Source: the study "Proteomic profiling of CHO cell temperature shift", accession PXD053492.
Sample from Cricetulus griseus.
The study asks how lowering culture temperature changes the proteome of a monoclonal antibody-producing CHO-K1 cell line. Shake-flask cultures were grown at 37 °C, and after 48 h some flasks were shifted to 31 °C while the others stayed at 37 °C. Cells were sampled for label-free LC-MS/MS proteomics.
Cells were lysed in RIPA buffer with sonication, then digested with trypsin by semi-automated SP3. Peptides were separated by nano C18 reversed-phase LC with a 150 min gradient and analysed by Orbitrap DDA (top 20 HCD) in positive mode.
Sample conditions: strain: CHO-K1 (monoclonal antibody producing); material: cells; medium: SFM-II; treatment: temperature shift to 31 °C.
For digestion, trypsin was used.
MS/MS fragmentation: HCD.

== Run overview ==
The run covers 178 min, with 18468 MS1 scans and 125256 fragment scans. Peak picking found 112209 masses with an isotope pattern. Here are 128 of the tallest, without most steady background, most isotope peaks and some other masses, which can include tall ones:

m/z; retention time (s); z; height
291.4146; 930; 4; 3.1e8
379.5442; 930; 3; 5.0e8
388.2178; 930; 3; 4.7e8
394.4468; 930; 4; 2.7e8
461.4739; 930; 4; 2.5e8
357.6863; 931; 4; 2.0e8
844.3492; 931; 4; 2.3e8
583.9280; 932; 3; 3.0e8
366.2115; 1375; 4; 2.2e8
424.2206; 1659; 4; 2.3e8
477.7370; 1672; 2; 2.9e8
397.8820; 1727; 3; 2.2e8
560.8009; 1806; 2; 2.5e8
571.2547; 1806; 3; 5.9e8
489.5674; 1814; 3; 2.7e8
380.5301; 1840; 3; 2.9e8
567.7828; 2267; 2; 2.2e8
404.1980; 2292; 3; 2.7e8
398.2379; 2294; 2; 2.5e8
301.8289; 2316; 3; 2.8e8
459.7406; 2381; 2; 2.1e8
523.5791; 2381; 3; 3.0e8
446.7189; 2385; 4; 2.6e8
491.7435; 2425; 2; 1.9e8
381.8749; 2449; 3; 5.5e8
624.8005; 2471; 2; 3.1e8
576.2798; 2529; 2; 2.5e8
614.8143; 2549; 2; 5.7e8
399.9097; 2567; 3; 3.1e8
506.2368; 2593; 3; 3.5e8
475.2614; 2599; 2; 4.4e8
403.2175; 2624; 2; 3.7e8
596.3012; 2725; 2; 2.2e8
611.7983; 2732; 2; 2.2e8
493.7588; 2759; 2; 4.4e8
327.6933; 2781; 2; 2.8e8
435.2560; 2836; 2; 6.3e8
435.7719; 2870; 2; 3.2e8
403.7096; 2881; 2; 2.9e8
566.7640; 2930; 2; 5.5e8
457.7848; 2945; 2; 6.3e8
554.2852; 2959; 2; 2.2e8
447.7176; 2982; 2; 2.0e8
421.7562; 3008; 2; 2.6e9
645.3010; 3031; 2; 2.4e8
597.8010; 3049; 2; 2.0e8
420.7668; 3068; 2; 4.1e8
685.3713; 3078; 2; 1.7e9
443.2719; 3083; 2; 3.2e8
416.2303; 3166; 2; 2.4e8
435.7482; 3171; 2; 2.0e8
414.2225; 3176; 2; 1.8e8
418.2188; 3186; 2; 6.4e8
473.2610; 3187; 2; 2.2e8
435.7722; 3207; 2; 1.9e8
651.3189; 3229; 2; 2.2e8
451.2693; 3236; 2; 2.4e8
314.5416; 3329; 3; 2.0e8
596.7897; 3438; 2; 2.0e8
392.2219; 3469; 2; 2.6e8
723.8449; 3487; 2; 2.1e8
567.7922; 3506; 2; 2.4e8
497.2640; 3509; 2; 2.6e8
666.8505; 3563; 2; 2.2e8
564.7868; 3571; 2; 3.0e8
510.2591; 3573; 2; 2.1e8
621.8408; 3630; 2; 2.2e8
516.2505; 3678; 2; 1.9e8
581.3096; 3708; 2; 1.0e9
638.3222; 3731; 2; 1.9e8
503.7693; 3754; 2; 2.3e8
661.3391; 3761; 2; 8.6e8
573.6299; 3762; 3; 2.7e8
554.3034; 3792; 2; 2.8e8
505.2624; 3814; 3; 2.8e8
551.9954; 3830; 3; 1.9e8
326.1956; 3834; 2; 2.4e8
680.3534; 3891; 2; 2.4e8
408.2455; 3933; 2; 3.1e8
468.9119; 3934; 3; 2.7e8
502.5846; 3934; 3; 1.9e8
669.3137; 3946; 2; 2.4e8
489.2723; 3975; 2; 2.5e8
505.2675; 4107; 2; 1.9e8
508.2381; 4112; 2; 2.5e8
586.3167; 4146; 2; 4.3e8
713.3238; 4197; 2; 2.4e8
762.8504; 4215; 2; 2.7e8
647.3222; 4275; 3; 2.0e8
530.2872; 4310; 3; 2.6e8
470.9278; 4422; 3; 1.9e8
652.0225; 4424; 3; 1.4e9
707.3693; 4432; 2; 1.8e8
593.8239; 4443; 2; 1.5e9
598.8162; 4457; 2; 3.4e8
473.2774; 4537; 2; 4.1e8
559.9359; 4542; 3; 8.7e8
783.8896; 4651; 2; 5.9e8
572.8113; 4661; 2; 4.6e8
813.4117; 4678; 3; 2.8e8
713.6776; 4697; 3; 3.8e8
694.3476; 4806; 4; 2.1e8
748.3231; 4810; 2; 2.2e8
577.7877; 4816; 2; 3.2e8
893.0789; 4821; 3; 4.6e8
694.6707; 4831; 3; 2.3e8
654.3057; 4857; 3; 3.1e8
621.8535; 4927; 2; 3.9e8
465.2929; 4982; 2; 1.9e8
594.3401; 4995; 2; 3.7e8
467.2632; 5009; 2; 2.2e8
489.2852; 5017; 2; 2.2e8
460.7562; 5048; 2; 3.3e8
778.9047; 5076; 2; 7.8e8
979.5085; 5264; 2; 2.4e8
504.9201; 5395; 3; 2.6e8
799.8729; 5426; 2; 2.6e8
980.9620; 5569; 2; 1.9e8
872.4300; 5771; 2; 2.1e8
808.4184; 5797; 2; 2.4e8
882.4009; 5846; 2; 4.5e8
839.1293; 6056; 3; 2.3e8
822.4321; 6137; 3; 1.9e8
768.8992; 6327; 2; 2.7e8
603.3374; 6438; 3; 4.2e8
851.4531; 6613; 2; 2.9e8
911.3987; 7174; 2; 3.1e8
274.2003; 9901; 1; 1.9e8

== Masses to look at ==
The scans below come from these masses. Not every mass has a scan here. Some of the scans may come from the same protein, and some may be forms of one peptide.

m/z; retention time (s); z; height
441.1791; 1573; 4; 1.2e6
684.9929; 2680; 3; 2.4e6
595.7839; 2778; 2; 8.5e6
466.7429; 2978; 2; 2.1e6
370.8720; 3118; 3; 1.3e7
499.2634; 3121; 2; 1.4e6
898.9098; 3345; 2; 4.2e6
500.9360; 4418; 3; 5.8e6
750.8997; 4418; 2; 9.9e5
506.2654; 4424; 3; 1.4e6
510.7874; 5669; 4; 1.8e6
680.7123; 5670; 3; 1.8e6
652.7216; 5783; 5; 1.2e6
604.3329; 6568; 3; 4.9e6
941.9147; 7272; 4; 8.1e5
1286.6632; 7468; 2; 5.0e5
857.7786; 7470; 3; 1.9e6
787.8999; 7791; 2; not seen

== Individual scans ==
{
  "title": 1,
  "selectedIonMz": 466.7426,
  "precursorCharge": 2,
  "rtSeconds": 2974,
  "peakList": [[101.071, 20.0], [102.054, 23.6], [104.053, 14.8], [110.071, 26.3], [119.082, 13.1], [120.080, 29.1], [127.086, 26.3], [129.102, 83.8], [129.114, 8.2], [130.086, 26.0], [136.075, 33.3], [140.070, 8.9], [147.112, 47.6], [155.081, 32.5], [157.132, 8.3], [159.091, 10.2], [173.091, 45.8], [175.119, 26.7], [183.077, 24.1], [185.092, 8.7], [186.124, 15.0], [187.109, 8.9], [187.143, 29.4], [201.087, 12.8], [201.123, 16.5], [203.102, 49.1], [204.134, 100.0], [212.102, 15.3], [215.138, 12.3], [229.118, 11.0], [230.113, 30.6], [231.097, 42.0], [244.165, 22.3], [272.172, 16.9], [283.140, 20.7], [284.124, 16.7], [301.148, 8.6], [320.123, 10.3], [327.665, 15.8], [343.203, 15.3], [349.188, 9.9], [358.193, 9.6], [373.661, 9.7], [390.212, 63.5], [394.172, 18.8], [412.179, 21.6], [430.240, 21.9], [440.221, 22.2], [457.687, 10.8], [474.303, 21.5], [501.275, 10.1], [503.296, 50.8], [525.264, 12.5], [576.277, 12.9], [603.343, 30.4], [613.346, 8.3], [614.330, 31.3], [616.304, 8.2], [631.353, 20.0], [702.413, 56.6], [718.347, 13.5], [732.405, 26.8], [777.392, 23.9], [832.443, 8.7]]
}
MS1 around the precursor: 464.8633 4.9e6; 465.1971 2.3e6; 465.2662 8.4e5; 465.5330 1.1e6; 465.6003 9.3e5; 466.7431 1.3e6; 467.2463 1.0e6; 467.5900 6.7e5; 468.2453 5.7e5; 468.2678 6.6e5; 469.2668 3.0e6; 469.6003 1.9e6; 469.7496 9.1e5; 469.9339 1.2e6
Peak annotations:
y1 +K	147.112
y2 +G	204.134
y3 +W	390.212
y4 +L	503.296
y5 +Q	631.353
y6 +T	732.405
b2 +EA	201.087
y1-18	129.102
y1-17	130.086
y2-18	186.124
y2-17	187.109
y5-17	614.330
y6-17^2+	358.193
b2-18	183.077
b3-18	284.124
b4-18	412.179
b5-18	525.264
a1	102.054
a2	173.091
internal-ATQ-18	283.140
internal-ATQ	301.148
imm Q	101.071
imm W	159.091
Proposed peptide: EATQLWGK - 99%

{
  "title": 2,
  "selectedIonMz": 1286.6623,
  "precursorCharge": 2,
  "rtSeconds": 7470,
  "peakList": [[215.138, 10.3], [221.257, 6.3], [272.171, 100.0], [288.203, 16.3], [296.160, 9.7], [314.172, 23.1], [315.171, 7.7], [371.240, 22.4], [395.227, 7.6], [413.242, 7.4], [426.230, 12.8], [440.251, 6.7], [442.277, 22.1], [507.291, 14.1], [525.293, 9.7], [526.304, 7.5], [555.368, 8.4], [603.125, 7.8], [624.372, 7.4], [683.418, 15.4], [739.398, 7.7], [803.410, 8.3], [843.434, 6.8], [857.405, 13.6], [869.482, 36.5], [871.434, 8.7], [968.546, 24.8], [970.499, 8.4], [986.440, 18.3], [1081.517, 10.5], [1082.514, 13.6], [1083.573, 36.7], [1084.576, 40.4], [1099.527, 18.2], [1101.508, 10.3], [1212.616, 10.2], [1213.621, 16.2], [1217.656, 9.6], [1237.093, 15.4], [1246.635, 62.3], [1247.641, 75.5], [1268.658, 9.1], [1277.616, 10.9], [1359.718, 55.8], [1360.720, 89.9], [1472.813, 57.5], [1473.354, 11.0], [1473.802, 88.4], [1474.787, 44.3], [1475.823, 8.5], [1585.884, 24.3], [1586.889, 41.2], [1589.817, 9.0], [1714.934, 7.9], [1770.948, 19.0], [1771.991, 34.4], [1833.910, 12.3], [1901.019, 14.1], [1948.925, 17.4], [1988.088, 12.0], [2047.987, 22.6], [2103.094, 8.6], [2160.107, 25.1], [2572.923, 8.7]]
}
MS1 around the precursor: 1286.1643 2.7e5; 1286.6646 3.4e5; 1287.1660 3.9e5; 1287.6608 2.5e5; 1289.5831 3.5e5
Peak annotations:
y2 +PR	272.171
y3 +V	371.240
y4 +A	442.277
y5 +I	555.368
y6 +Q	683.418
y8 +GE	869.482
y9 +V	968.546
y10 +D	1083.573
y11 +Y	1246.635
y12 +I	1359.718
y13 +I	1472.813
y14 +I	1585.884
y16 +GQ	1770.948
b3 +EIA	314.172
b4 +V	413.242
b10	986.440
b11 +I	1099.527
b12 +I	1212.616
b3-18	296.160
b4-18	395.227
b11-18	1081.517
b11-17	1082.514
a2	215.138
y10 isotope	1084.576
b12 isotope	1213.621
y11 isotope	1247.641
y12 isotope	1360.720
y14 isotope	1586.889
Proposed peptide: EIAVGDSEGQIIIYDVGEQIAVPR with an M+1 precursor - 85% / none of these - 15%

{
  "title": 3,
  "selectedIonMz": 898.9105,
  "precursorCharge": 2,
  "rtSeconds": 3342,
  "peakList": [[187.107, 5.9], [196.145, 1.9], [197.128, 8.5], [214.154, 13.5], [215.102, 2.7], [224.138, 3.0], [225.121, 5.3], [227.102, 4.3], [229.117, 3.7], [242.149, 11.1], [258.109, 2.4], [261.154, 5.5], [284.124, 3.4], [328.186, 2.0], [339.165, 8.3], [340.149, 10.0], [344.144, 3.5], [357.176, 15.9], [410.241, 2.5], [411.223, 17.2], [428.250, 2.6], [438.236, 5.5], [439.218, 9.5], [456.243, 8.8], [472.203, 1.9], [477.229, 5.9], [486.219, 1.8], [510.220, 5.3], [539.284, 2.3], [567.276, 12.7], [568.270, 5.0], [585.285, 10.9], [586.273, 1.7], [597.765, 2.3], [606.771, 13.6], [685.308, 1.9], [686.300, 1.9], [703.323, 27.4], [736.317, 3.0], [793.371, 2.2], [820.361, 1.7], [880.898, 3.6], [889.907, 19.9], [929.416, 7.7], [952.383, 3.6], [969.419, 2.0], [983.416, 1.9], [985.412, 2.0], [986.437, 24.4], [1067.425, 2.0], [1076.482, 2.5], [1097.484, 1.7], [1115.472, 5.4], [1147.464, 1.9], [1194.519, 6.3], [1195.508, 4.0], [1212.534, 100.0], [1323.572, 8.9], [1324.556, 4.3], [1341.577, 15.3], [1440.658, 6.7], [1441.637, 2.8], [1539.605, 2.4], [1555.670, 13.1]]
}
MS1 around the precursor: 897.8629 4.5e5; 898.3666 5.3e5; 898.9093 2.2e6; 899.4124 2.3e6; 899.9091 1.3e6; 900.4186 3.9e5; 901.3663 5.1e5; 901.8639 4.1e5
Peak annotations:
y2 +NK	261.154
y4 +SE	477.229
y6 +PE	703.323
y8 +PE	929.416
y9 +G	986.437
y10 +E	1115.472
y11 +P	1212.534
y11^2+	606.771
y12 +E	1341.577
y14 +DV	1555.670
b2 +QL	242.149
b3 +D	357.176
b4 +V	456.243
b5 +E	585.285
y6-18	685.308
y6-17	686.300
y9-17	969.419
y11-18	1194.519
y11-17	1195.508
y11-18^2+	597.765
y12-18	1323.572
y12-17	1324.556
b2-18	224.138
b2-17	225.121
b3-18	339.165
b3-17	340.149
b4-18	438.236
b4-17	439.218
b5-18	567.276
b7-18	793.371
b10-18	1076.482
a2	214.154
a4	428.250
parent-18^2+	889.907
internal-DV-28	187.107
internal-DV	215.102
internal-EP	227.102
internal-LD	229.117
internal-PEG	284.124
internal-LDV	328.186
internal-DVE	344.144
internal-PEGPE	510.220
Proposed peptide: QLDVEPEGPEPESENK - 99%

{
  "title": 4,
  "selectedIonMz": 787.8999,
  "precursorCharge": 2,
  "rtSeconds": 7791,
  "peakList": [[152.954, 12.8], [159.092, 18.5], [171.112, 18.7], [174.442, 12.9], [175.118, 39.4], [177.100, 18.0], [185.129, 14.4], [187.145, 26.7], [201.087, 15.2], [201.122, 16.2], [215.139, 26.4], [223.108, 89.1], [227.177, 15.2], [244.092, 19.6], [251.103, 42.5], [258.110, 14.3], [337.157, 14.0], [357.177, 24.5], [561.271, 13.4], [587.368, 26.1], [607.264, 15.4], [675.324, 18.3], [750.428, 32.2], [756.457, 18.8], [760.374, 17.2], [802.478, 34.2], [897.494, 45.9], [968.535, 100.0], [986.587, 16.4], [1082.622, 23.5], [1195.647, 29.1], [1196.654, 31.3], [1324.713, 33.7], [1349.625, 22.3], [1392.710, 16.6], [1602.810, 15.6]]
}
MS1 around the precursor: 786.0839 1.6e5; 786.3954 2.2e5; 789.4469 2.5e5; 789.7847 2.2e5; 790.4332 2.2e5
Peak annotations:
y1 +R	175.118
y4 +WIL	587.368
y5 +Y	750.428
y6 +F	897.494
y7 +A	968.535
y9 +NL	1195.647
y10 +E	1324.713
b2 +SY	251.103
b5 +ENL	607.264
a2	223.108
internal-LA	185.129
internal-IL	227.177
internal-EN	244.092
internal-ENL	357.177
imm W	159.092
y9 isotope	1196.654
Proposed peptide: SYENLAFYWILR - 99%

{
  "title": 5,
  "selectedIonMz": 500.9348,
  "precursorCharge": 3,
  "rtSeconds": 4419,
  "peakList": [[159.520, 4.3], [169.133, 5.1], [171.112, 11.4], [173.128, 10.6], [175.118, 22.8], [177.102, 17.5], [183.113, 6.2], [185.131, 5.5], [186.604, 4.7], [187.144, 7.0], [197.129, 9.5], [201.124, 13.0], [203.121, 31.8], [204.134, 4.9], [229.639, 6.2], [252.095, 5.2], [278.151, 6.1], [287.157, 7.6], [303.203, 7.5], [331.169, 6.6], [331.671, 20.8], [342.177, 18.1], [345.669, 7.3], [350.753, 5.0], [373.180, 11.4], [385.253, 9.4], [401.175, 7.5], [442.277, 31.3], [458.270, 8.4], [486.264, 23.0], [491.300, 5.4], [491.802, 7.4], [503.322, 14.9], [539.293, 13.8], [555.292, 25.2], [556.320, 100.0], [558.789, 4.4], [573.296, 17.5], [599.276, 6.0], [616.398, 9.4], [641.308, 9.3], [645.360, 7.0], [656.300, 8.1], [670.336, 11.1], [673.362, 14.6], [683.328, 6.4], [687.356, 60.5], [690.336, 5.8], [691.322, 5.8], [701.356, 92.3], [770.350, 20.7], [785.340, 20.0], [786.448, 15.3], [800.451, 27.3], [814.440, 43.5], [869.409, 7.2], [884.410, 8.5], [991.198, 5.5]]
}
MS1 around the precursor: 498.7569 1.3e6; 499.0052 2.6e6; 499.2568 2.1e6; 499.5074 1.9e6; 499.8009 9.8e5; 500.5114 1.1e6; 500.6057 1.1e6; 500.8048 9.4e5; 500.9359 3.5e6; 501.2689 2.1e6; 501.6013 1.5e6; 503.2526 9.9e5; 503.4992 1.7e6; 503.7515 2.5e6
Peak annotations:
y1 +R	175.118
y3 +PI	385.253
y4 +G	442.277
y5 +N	556.320
y6 +M	687.356
y7 +L	800.451
b3 +RDT	373.180
b4 +L	486.264
b5 +S	573.296
b5^2+	287.157
b6 +Q	701.356
b7 +L	814.440
y5-17	539.293
y6-17	670.336
b5-18	555.292
b5-18^2+	278.151
b6-18^2+	342.177
a4	458.270
a6	673.362
a7	786.448
internal-LS-28	173.128
internal-LS-18	183.113
internal-LS	201.124
Proposed peptide: RDTLSQLMNGPIR - 99%

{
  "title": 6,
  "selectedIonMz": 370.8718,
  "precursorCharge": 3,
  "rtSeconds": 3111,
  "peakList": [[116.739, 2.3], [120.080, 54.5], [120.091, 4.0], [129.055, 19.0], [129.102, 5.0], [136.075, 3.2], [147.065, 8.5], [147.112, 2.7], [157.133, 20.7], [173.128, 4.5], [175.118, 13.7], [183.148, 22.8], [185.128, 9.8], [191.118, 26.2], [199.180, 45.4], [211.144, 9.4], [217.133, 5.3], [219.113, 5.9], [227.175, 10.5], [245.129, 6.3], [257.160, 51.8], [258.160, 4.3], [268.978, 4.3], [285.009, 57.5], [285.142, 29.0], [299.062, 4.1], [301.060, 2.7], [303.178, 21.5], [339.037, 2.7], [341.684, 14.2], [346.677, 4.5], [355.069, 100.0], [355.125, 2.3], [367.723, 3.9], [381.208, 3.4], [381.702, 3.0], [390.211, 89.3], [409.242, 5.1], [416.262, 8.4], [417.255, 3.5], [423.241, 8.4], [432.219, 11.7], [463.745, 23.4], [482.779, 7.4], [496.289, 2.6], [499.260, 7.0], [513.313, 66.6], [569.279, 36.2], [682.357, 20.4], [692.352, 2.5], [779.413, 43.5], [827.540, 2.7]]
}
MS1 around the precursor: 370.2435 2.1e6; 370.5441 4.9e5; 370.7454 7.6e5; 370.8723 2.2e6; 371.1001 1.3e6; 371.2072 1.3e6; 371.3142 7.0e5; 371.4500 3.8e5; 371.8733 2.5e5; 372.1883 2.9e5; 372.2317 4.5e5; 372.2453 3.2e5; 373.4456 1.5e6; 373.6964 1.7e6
Peak annotations:
y1 +R	175.118
y2 +Q	303.178
y3 +E	432.219
y4 +H	569.279
y4^2+	285.142
y5 +L	682.357
y5^2+	341.684
y6 +P	779.413
y6^2+	390.211
y7^2+ +F	463.745
y8^2+ +A	499.260
b2 +IA	185.128
y6-18^2+	381.208
a2	157.133
internal-PL-28	183.148
internal-AF-28	191.118
internal-PL	211.144
internal-FP-28	217.133
internal-AF	219.113
internal-FP	245.129
imm F	120.080
Proposed peptide: IAFPLHEQR - 99%

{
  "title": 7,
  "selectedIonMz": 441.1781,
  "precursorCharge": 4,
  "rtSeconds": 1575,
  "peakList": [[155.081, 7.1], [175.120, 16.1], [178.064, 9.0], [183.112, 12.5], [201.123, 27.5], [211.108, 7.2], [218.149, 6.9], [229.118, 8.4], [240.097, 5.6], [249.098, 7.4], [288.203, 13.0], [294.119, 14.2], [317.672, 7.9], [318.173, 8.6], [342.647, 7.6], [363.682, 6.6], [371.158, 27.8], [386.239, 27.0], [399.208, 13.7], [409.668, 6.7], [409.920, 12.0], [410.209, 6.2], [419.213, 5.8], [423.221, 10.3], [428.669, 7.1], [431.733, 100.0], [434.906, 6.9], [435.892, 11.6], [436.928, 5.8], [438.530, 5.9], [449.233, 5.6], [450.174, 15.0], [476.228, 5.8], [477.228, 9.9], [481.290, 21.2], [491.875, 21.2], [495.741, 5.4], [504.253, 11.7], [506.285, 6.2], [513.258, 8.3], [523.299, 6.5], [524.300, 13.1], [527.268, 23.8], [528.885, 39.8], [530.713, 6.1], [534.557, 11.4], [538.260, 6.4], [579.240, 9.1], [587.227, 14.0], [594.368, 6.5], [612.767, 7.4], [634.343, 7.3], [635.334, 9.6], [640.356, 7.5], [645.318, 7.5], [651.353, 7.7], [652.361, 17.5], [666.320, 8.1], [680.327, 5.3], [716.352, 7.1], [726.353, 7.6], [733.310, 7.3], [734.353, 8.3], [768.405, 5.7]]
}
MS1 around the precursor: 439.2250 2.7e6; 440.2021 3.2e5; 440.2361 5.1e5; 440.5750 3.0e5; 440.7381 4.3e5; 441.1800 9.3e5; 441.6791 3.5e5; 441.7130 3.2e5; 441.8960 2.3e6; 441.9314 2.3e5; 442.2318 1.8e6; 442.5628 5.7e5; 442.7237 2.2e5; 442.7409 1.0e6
Peak annotations:
y1 +R	175.120
y3 +C[Carbamidomethyl]D	450.174
y4 +H	587.227
y4^2+	294.119
y5^2+ +P	342.647
y6^2+ +G	371.158
y7^2+ +D	428.669
y9^2+ +GF	530.713
y10^2+ +P	579.240
y11^3+ +R	438.530
y12^3+ +C[Carbamidomethyl]	491.875
y13^3+ +Q	534.557
parent-17^4+	436.928
Proposed peptide: C[Carbamidomethyl]QC[Carbamidomethyl]RPGFDGPHC[Carbamidomethyl]DR - 99%

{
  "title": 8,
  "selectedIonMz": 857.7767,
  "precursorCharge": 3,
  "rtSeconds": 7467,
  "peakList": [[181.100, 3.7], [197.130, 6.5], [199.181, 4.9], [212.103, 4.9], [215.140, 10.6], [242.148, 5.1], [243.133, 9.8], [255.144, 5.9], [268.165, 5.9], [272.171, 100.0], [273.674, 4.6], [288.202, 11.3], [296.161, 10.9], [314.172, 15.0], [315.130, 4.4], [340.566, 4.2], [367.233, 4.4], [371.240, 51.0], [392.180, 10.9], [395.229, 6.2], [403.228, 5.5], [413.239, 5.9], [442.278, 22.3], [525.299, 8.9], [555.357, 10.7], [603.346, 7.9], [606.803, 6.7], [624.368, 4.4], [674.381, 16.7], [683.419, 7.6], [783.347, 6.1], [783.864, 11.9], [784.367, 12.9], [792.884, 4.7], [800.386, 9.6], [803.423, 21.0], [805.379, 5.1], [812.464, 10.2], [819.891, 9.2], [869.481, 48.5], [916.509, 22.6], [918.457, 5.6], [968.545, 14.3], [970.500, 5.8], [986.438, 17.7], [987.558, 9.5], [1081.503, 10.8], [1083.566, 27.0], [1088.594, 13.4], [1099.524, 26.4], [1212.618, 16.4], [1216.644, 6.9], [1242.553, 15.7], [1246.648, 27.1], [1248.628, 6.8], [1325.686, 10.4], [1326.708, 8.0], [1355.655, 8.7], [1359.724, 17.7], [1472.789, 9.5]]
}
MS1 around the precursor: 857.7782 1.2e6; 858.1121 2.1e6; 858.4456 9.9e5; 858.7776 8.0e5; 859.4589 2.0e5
Peak annotations:
y2 +PR	272.171
y3 +V	371.240
y4 +A	442.278
y5 +I	555.357
y6 +Q	683.419
y7 +E	812.464
y8 +G	869.481
y9 +V	968.545
y10 +D	1083.566
y11 +Y	1246.648
y12 +I	1359.724
y13 +I	1472.789
b2 +EI	243.133
b3 +A	314.172
b4 +V	413.239
b10	986.438
b11 +I	1099.524
b12 +I	1212.618
b13 +I	1325.686
y2-17	255.144
b3-18	296.161
b4-18	395.229
b8-18	783.347
b11-18	1081.503
a2	215.140
internal-VP	197.130
internal-QI	242.148
internal-AVP	268.165
internal-EGQ	315.130
internal-IYD	392.180
Proposed peptide: EIAVGDSEGQIIIYDVGEQIAVPR - 99%

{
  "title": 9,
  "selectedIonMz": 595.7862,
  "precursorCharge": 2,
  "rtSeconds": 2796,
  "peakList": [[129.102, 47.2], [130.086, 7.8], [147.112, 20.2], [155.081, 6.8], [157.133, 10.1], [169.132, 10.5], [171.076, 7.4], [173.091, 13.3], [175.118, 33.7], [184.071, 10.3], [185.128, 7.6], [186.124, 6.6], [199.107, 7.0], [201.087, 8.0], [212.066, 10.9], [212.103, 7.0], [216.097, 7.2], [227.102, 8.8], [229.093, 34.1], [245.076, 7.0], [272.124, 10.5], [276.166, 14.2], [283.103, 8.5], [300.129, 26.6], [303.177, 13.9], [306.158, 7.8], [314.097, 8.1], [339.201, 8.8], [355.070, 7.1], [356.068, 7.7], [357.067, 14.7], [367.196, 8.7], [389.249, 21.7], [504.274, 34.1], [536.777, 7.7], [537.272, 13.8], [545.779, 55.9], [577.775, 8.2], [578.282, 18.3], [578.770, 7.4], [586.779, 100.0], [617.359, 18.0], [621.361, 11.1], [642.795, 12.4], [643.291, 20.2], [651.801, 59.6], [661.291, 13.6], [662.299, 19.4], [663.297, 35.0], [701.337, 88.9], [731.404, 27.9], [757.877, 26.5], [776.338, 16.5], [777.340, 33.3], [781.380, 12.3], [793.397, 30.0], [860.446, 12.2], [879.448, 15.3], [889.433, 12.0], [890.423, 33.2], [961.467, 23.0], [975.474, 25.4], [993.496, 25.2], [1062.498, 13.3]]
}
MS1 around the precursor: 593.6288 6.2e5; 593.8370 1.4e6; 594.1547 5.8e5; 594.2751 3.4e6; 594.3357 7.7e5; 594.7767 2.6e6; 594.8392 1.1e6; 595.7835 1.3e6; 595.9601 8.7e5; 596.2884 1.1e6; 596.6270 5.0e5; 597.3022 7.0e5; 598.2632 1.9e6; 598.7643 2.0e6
Peak annotations:
y1 +R	175.118
y2 +T	276.166
y3 +L	389.249
y4 +D	504.274
y5 +L	617.359
y6 +N	731.404
y7 +E	860.446
y8 +D	975.474
y9 +S	1062.498
b2 +QS	216.097
b3-17	314.097
parent-18^2+	586.779
Proposed peptide: QSDENLDLTR - 99%

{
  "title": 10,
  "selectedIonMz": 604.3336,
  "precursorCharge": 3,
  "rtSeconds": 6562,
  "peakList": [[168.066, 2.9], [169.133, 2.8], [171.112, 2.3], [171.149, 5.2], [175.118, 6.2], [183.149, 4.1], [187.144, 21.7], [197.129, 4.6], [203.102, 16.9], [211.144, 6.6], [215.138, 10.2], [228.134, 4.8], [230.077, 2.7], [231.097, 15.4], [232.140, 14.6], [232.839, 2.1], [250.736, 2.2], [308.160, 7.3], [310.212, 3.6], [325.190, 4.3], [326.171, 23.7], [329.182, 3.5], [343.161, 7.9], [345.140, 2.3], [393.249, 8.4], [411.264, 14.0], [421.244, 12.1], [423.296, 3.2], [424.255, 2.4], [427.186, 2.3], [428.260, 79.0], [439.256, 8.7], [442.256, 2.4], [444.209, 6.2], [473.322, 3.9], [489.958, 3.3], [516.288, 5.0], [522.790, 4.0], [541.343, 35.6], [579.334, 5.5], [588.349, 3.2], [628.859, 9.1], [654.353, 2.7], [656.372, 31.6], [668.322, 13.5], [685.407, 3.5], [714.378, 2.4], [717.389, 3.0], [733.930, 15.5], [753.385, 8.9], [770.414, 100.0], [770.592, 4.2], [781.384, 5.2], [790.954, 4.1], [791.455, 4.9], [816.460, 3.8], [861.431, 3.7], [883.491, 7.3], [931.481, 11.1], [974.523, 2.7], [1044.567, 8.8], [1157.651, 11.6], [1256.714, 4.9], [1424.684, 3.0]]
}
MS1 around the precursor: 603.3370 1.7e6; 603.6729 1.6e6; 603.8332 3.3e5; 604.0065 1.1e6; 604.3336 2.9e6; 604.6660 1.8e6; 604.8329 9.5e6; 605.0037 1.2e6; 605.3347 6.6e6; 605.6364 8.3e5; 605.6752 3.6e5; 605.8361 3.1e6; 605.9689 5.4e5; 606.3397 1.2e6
Peak annotations:
y1 +R	175.118
y2 +G	232.140
y4 +KI	473.322
y5 +D	588.349
y7 +EV	816.460
y8 +D	931.481
y9 +I	1044.567
y9^2+	522.790
y10 +L	1157.651
y10^2+	579.334
y11 +V	1256.714
y11^2+	628.859
y12^2+ +L	685.407
y13^2+ +P	733.930
y14^2+ +N	790.954
b2 +TE	231.097
b3 +N	345.140
b6 +PLV	654.353
a2	203.102
internal-PLV	310.212
internal-PLVL	423.296
internal-NPLV	424.255
y14^2+ isotope	791.455
Proposed peptide: TENPLVLIDEVDKIGR - 99%

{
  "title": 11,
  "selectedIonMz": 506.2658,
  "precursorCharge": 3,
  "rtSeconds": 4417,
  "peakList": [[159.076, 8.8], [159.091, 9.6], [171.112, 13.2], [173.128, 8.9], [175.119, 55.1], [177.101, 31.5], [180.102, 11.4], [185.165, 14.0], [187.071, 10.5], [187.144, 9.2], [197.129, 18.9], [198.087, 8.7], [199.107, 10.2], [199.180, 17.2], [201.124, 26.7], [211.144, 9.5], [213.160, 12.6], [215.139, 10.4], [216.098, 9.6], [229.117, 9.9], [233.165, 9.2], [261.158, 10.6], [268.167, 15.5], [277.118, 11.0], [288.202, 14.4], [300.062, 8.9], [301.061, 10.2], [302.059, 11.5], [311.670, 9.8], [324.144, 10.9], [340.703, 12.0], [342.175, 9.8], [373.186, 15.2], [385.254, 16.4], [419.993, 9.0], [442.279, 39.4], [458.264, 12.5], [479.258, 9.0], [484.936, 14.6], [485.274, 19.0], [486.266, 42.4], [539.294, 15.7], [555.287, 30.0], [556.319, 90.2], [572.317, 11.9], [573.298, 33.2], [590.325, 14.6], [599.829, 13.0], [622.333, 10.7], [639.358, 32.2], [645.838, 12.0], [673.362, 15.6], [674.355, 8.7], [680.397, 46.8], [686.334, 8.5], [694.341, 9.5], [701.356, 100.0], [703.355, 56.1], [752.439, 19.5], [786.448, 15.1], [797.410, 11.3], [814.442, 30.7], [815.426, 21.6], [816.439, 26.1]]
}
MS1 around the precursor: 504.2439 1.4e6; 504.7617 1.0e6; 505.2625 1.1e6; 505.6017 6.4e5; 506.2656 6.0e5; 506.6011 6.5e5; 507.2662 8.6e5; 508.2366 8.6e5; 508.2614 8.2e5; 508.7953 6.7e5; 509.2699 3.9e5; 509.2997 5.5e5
Against scan 5, the neutral mass is about 15.99 Da heavier. The peaks in common include scan 5's b4, b5, b6, b7, y1, y3, y4 and y5. Moved by the same mass: that scan's y6 to 703.355, y7 to 816.439.
Peak annotations:
y1 +R	175.119
y2 +I	288.202
y3 +P	385.254
y4 +G	442.279
y5 +N	556.319
y6 +M[Oxidation]	703.355
y7 +L	816.439
b3 +RDT	373.186
b4 +L	486.266
b5 +S	573.298
b6 +Q	701.356
b7 +L	814.442
y5-17	539.294
y6-64	639.358
y6-17	686.334
y7-64	752.439
b5-18	555.287
b6-18^2+	342.175
b7-17	797.410
a6	673.362
a7	786.448
parent-64^3+	484.936
internal-LS-28	173.128
internal-TL-28	187.144
internal-TL-18	197.129
internal-SQ-18	198.087
internal-LS	201.124
internal-PI	211.144
internal-TL	215.139
internal-SQ	216.098
internal-GPI	268.167
parent-64^3+ isotope	485.274
Proposed peptide: RDTLSQLM[Oxidation]NGPIR - 99%

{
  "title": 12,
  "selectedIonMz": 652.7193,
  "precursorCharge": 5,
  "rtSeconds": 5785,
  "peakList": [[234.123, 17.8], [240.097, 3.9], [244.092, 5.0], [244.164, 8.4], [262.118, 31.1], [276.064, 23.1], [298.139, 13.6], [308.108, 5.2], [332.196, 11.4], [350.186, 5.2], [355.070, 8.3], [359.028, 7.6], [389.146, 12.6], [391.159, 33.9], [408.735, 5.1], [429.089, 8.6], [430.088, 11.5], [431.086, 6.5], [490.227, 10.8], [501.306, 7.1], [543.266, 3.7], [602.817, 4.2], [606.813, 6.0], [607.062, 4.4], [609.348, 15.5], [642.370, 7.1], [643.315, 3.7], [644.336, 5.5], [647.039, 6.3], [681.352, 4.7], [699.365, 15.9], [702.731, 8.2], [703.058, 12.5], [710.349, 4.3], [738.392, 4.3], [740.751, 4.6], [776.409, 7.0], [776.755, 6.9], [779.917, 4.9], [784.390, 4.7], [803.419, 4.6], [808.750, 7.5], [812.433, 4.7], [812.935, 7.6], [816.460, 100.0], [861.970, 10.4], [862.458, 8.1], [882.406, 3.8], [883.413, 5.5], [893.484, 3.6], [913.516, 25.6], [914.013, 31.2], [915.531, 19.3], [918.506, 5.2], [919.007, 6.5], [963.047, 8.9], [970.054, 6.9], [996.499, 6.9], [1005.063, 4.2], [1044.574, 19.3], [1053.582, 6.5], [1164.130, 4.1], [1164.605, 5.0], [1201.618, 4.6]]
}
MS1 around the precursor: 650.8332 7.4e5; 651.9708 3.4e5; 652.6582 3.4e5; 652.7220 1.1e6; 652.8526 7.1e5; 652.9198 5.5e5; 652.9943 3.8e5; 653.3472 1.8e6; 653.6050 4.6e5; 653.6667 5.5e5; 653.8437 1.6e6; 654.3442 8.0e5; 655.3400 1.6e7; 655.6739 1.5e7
Peak annotations:
y2 +PK	244.164
y7	699.365
y7^2+	350.186
y15^2+	812.433
y16^2+ +V	861.970
y17^2+ +L	918.506
y20^3+ +N[Deamidated]DF	738.392
b3 +AFL	332.196
y7-18	681.352
y15-18^2+	803.419
y15^2+ isotope	812.935
y17^2+ isotope	919.007
Proposed peptide: AFLMEQDPDN[Deamidated]DFLVTSHIHLHVPEGATPK - 35% / AFLMEQDPDNDFLVTSHIHLHVPEGATPK with an M+1 precursor - 30% / AFLMEQ[Deamidated]DPDNDFLVTSHIHLHVPEGATPK - 20% / none of these - 15%

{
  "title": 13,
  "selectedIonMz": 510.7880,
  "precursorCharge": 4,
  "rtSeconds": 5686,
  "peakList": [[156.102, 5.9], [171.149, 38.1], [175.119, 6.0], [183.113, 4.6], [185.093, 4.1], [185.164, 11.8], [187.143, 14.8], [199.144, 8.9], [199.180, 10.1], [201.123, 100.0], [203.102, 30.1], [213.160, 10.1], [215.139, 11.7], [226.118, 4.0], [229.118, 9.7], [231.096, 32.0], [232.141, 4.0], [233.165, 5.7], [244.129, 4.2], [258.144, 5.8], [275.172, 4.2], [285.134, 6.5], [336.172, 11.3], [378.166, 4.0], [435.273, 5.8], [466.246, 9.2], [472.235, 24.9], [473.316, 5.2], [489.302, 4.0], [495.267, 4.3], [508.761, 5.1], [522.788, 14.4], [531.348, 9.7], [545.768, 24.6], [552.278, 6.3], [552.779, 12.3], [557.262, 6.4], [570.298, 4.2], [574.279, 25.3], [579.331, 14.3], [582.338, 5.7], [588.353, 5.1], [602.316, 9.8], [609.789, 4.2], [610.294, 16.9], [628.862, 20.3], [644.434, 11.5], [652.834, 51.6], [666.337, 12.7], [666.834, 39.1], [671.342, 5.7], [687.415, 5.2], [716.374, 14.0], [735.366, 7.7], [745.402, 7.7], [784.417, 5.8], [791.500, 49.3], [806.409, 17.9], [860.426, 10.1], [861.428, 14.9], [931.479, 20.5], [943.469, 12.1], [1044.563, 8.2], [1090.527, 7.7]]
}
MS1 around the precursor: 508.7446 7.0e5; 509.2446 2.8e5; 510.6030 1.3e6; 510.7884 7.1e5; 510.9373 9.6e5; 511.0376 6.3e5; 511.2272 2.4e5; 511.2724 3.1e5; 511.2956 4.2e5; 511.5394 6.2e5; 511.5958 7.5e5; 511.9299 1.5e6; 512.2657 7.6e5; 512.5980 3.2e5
Compared with scan 10, this peptide measures about 229.14 Da heavier. The peaks in common include scan 10's y2, y4, y5, y8, y9, y9^2+, y10^2+ and y11^2+. Moved by the same mass: that scan's b3 to 574.279 (b5 here).
Peak annotations:
y1 +R	175.119
y2 +G	232.141
y4 +KI	473.316
y5 +D	588.353
y6 +V	687.415
y8 +DE	931.479
y8^2+	466.246
y9 +I	1044.563
y9^2+	522.788
y10^2+ +L	579.331
y11^2+ +V	628.862
b5	574.279
b6 +P	671.342
b6^2+	336.172
b7 +L	784.417
b5-17	557.262
Proposed peptide: TKTENPLVLIDEVDKIGR - 98%
Likely also present: DITLFHAMDTLQK, 3+, precursor 511.60. Ions: b2 229.118, y2 275.172, y4 489.302, y6 735.366, y7 806.409, y8 943.469

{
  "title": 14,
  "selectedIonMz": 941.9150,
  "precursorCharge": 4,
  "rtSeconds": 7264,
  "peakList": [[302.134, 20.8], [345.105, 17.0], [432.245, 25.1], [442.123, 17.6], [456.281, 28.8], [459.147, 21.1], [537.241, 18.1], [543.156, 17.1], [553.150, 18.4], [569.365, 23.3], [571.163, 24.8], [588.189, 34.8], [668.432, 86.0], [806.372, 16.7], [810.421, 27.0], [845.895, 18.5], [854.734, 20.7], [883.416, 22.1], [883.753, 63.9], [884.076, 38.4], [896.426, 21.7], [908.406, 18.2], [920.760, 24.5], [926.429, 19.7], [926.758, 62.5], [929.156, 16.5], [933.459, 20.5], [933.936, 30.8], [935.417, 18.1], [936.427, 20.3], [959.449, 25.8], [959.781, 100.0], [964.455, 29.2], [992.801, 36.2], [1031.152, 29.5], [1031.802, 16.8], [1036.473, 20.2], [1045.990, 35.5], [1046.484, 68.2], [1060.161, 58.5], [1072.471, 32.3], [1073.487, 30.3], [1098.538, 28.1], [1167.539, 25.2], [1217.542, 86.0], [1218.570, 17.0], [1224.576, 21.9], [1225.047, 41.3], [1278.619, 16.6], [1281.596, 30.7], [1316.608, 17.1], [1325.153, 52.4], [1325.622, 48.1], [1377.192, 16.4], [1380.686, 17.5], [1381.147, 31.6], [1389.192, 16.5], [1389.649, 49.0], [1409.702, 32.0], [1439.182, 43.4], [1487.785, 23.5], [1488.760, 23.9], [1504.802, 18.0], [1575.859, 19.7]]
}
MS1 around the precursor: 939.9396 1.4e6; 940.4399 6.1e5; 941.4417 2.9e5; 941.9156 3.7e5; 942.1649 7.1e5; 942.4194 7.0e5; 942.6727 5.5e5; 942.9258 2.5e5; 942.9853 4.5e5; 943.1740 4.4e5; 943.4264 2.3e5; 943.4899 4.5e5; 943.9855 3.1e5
Peak annotations:
y4	432.245
y7 +MQD	806.372
y8 +E	935.417
y9 +H	1072.471
y17^2+	964.455
y18^2+ +Y	1045.990
y21^2+ +DEI	1224.576
y23^3+ +SL	883.416
y24^3+ +E	926.429
y25^3+ +V	959.449
b3 +DDN	345.105
b4 +N	459.147
b5 +E	588.189
y3-17	302.134
y10-18	1167.539
b4-17	442.123
b5-17	571.163
y23^3+ isotope	883.753
y24^3+ isotope	926.758
y8 isotope	936.427
y18^2+ isotope	1046.484
Proposed peptide: DDNNESDVVESLDEIYHTGTFAQIHEMQDLGDK - 90%

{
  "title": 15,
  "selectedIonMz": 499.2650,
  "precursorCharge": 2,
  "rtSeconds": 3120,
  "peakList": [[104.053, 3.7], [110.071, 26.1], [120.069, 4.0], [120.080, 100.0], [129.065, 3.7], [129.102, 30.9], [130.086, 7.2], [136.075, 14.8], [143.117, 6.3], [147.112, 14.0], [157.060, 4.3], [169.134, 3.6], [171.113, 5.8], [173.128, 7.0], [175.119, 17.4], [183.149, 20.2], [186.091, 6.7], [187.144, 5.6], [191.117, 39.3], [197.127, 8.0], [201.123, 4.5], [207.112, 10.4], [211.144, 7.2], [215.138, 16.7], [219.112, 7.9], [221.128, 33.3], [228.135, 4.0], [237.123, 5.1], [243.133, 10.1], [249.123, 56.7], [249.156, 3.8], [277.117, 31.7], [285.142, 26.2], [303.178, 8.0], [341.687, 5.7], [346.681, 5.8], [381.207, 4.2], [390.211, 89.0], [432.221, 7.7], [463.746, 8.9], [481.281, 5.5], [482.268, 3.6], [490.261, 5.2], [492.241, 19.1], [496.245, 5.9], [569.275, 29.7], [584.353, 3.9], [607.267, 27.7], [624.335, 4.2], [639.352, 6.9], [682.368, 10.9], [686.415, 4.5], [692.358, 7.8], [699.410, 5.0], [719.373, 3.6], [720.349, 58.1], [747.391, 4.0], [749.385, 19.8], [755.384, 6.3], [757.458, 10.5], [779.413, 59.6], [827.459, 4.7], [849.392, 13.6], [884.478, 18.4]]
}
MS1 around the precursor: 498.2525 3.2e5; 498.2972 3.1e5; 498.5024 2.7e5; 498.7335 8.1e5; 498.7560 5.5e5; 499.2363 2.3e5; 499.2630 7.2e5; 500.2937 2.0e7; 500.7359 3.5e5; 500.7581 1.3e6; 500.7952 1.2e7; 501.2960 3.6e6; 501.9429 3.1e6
Relative to scan 6, this peptide measures about 113.08 Da lighter. Shared peaks include scan 6's y3, y4, y4^2+, y5, y5^2+, y6, y6^2+ and y7^2+.
Peak annotations:
y1 +R	175.119
y2 +Q	303.178
y3 +E	432.221
y4 +H	569.275
y4^2+	285.142
y5 +L	682.368
y5^2+	341.687
y6 +P	779.413
y6^2+	390.211
y7^2+ +F	463.746
b2 +AF	219.112
y6-18^2+	381.207
a2	191.117
parent-18^2+	490.261
internal-PL-28	183.149
internal-PL	211.144
imm H	110.071
imm F	120.080
Proposed peptide: AFPLHEQR - 99%

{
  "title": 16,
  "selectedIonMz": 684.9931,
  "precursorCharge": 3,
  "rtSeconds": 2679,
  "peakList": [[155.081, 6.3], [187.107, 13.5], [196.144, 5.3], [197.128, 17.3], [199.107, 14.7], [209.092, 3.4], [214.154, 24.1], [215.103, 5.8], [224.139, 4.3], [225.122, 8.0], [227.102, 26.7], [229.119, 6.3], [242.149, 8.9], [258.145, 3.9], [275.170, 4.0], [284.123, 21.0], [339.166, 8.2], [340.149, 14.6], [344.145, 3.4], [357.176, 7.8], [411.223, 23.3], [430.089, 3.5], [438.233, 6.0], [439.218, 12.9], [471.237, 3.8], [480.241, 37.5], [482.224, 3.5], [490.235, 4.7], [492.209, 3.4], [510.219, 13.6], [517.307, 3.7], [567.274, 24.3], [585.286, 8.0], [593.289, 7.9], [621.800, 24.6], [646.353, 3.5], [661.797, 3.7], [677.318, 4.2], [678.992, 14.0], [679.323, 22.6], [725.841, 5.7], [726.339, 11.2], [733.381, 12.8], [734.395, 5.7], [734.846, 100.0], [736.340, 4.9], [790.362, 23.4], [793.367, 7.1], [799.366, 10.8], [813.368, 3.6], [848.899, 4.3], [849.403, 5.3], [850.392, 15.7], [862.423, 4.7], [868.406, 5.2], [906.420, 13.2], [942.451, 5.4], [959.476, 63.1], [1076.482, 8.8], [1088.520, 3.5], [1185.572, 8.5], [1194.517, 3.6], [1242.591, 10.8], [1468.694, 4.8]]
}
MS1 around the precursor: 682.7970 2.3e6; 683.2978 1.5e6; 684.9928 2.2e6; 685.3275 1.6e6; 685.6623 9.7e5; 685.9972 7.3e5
Against scan 3, the neutral mass is about 256.15 Da heavier. The peaks in common include scan 3's b2, b3 and b5. Moved by the same mass: scan 3's y2 to 517.307 (y4 here), y4 to 733.381 (y6 here), y6 to 959.476 (y8 here), y8 to 1185.572 (y10 here), y9 to 1242.591 (y11 here).
Peak annotations:
y2 +QK	275.170
y4 +NK	517.307
y5 +E	646.353
y6 +S	733.381
y7 +E	862.423
y8 +P	959.476
y8^2+	480.241
y9 +E	1088.520
y10 +P	1185.572
y10^2+	593.289
y11 +G	1242.591
y11^2+	621.800
y13 +PE	1468.694
y13^2+	734.846
y14^2+ +E	799.366
y15^2+ +V	848.899
y16^2+ +D	906.420
b2 +QL	242.149
b3 +D	357.176
b5 +VE	585.286
b8 +PEG	868.406
y2-17	258.145
y8-17	942.451
y8-18^2+	471.237
y12-18^2+	677.318
y13-18^2+	725.841
y13-17^2+	726.339
y14-18^2+	790.362
b2-18	224.139
b2-17	225.122
b3-18	339.166
b3-17	340.149
b4-18	438.233
b4-17	439.218
b5-18	567.274
b7-18	793.367
b8-18	850.392
b10-18	1076.482
a2	214.154
parent-18^3+	678.992
parent-17^3+	679.323
internal-GP	155.081
internal-DV-28	187.107
internal-EP-28	199.107
internal-EP-18	209.092
internal-DV	215.103
internal-EP	227.102
internal-LD	229.119
internal-PEG	284.123
internal-DVE	344.145
internal-PEGPE	510.219
y15^2+ isotope	849.403
Proposed peptide: QLDVEPEGPEPESENKQK - 99%

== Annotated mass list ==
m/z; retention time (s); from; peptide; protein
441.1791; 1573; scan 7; C[Carbamidomethyl]QC[Carbamidomethyl]RPGFDGPHC[Carbamidomethyl]DR; Lama5
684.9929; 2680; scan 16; QLDVEPEGPEPESENKQK; Lonp1
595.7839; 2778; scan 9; QSDENLDLTR; Lonp1
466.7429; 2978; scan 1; EATQLWGK; Scpep1
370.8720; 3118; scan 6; IAFPLHEQR; Lonp1
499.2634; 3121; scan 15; AFPLHEQR; Lonp1
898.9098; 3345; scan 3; QLDVEPEGPEPESENK; Lonp1
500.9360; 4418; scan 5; RDTLSQLMNGPIR; Scpep1
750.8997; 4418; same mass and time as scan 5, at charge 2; RDTLSQLMNGPIR; Scpep1
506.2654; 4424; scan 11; RDTLSQLM[Oxidation]NGPIR; Scpep1
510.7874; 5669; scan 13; TKTENPLVLIDEVDKIGR; Lonp1
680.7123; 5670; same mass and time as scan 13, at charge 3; TKTENPLVLIDEVDKIGR; Lonp1
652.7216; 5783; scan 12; AFLMEQDPDN[Deamidated]DFLVTSHIHLHVPEGATPK (modification uncertain); Lonp1
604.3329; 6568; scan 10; TENPLVLIDEVDKIGR; Lonp1
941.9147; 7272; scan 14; DDNNESDVVESLDEIYHTGTFAQIHEMQDLGDK; Lonp1
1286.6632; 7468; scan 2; EIAVGDSEGQIIIYDVGEQIAVPR with an M+1 precursor; Dync1i2
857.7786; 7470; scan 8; EIAVGDSEGQIIIYDVGEQIAVPR; Dync1i2
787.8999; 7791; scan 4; SYENLAFYWILR; Scpep1

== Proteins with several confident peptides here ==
- Scans 1, 4, 5 and 11: 3 peptides of Carboxypeptidase (Scpep1, G3H1D5). These scans cover residues 248-255, 306-318 and 417-428 of its 455 residues.
- Scans 3, 6, 9, 10, 12, 13, 14, 15 and 16: 9 peptides of Lon protease homolog, mitochondrial (Lonp1, A0A9J7G0I4). These scans cover residues 169-201, 217-234, 473-482, 580-597, 823-851 and 945-953 of its 960 residues.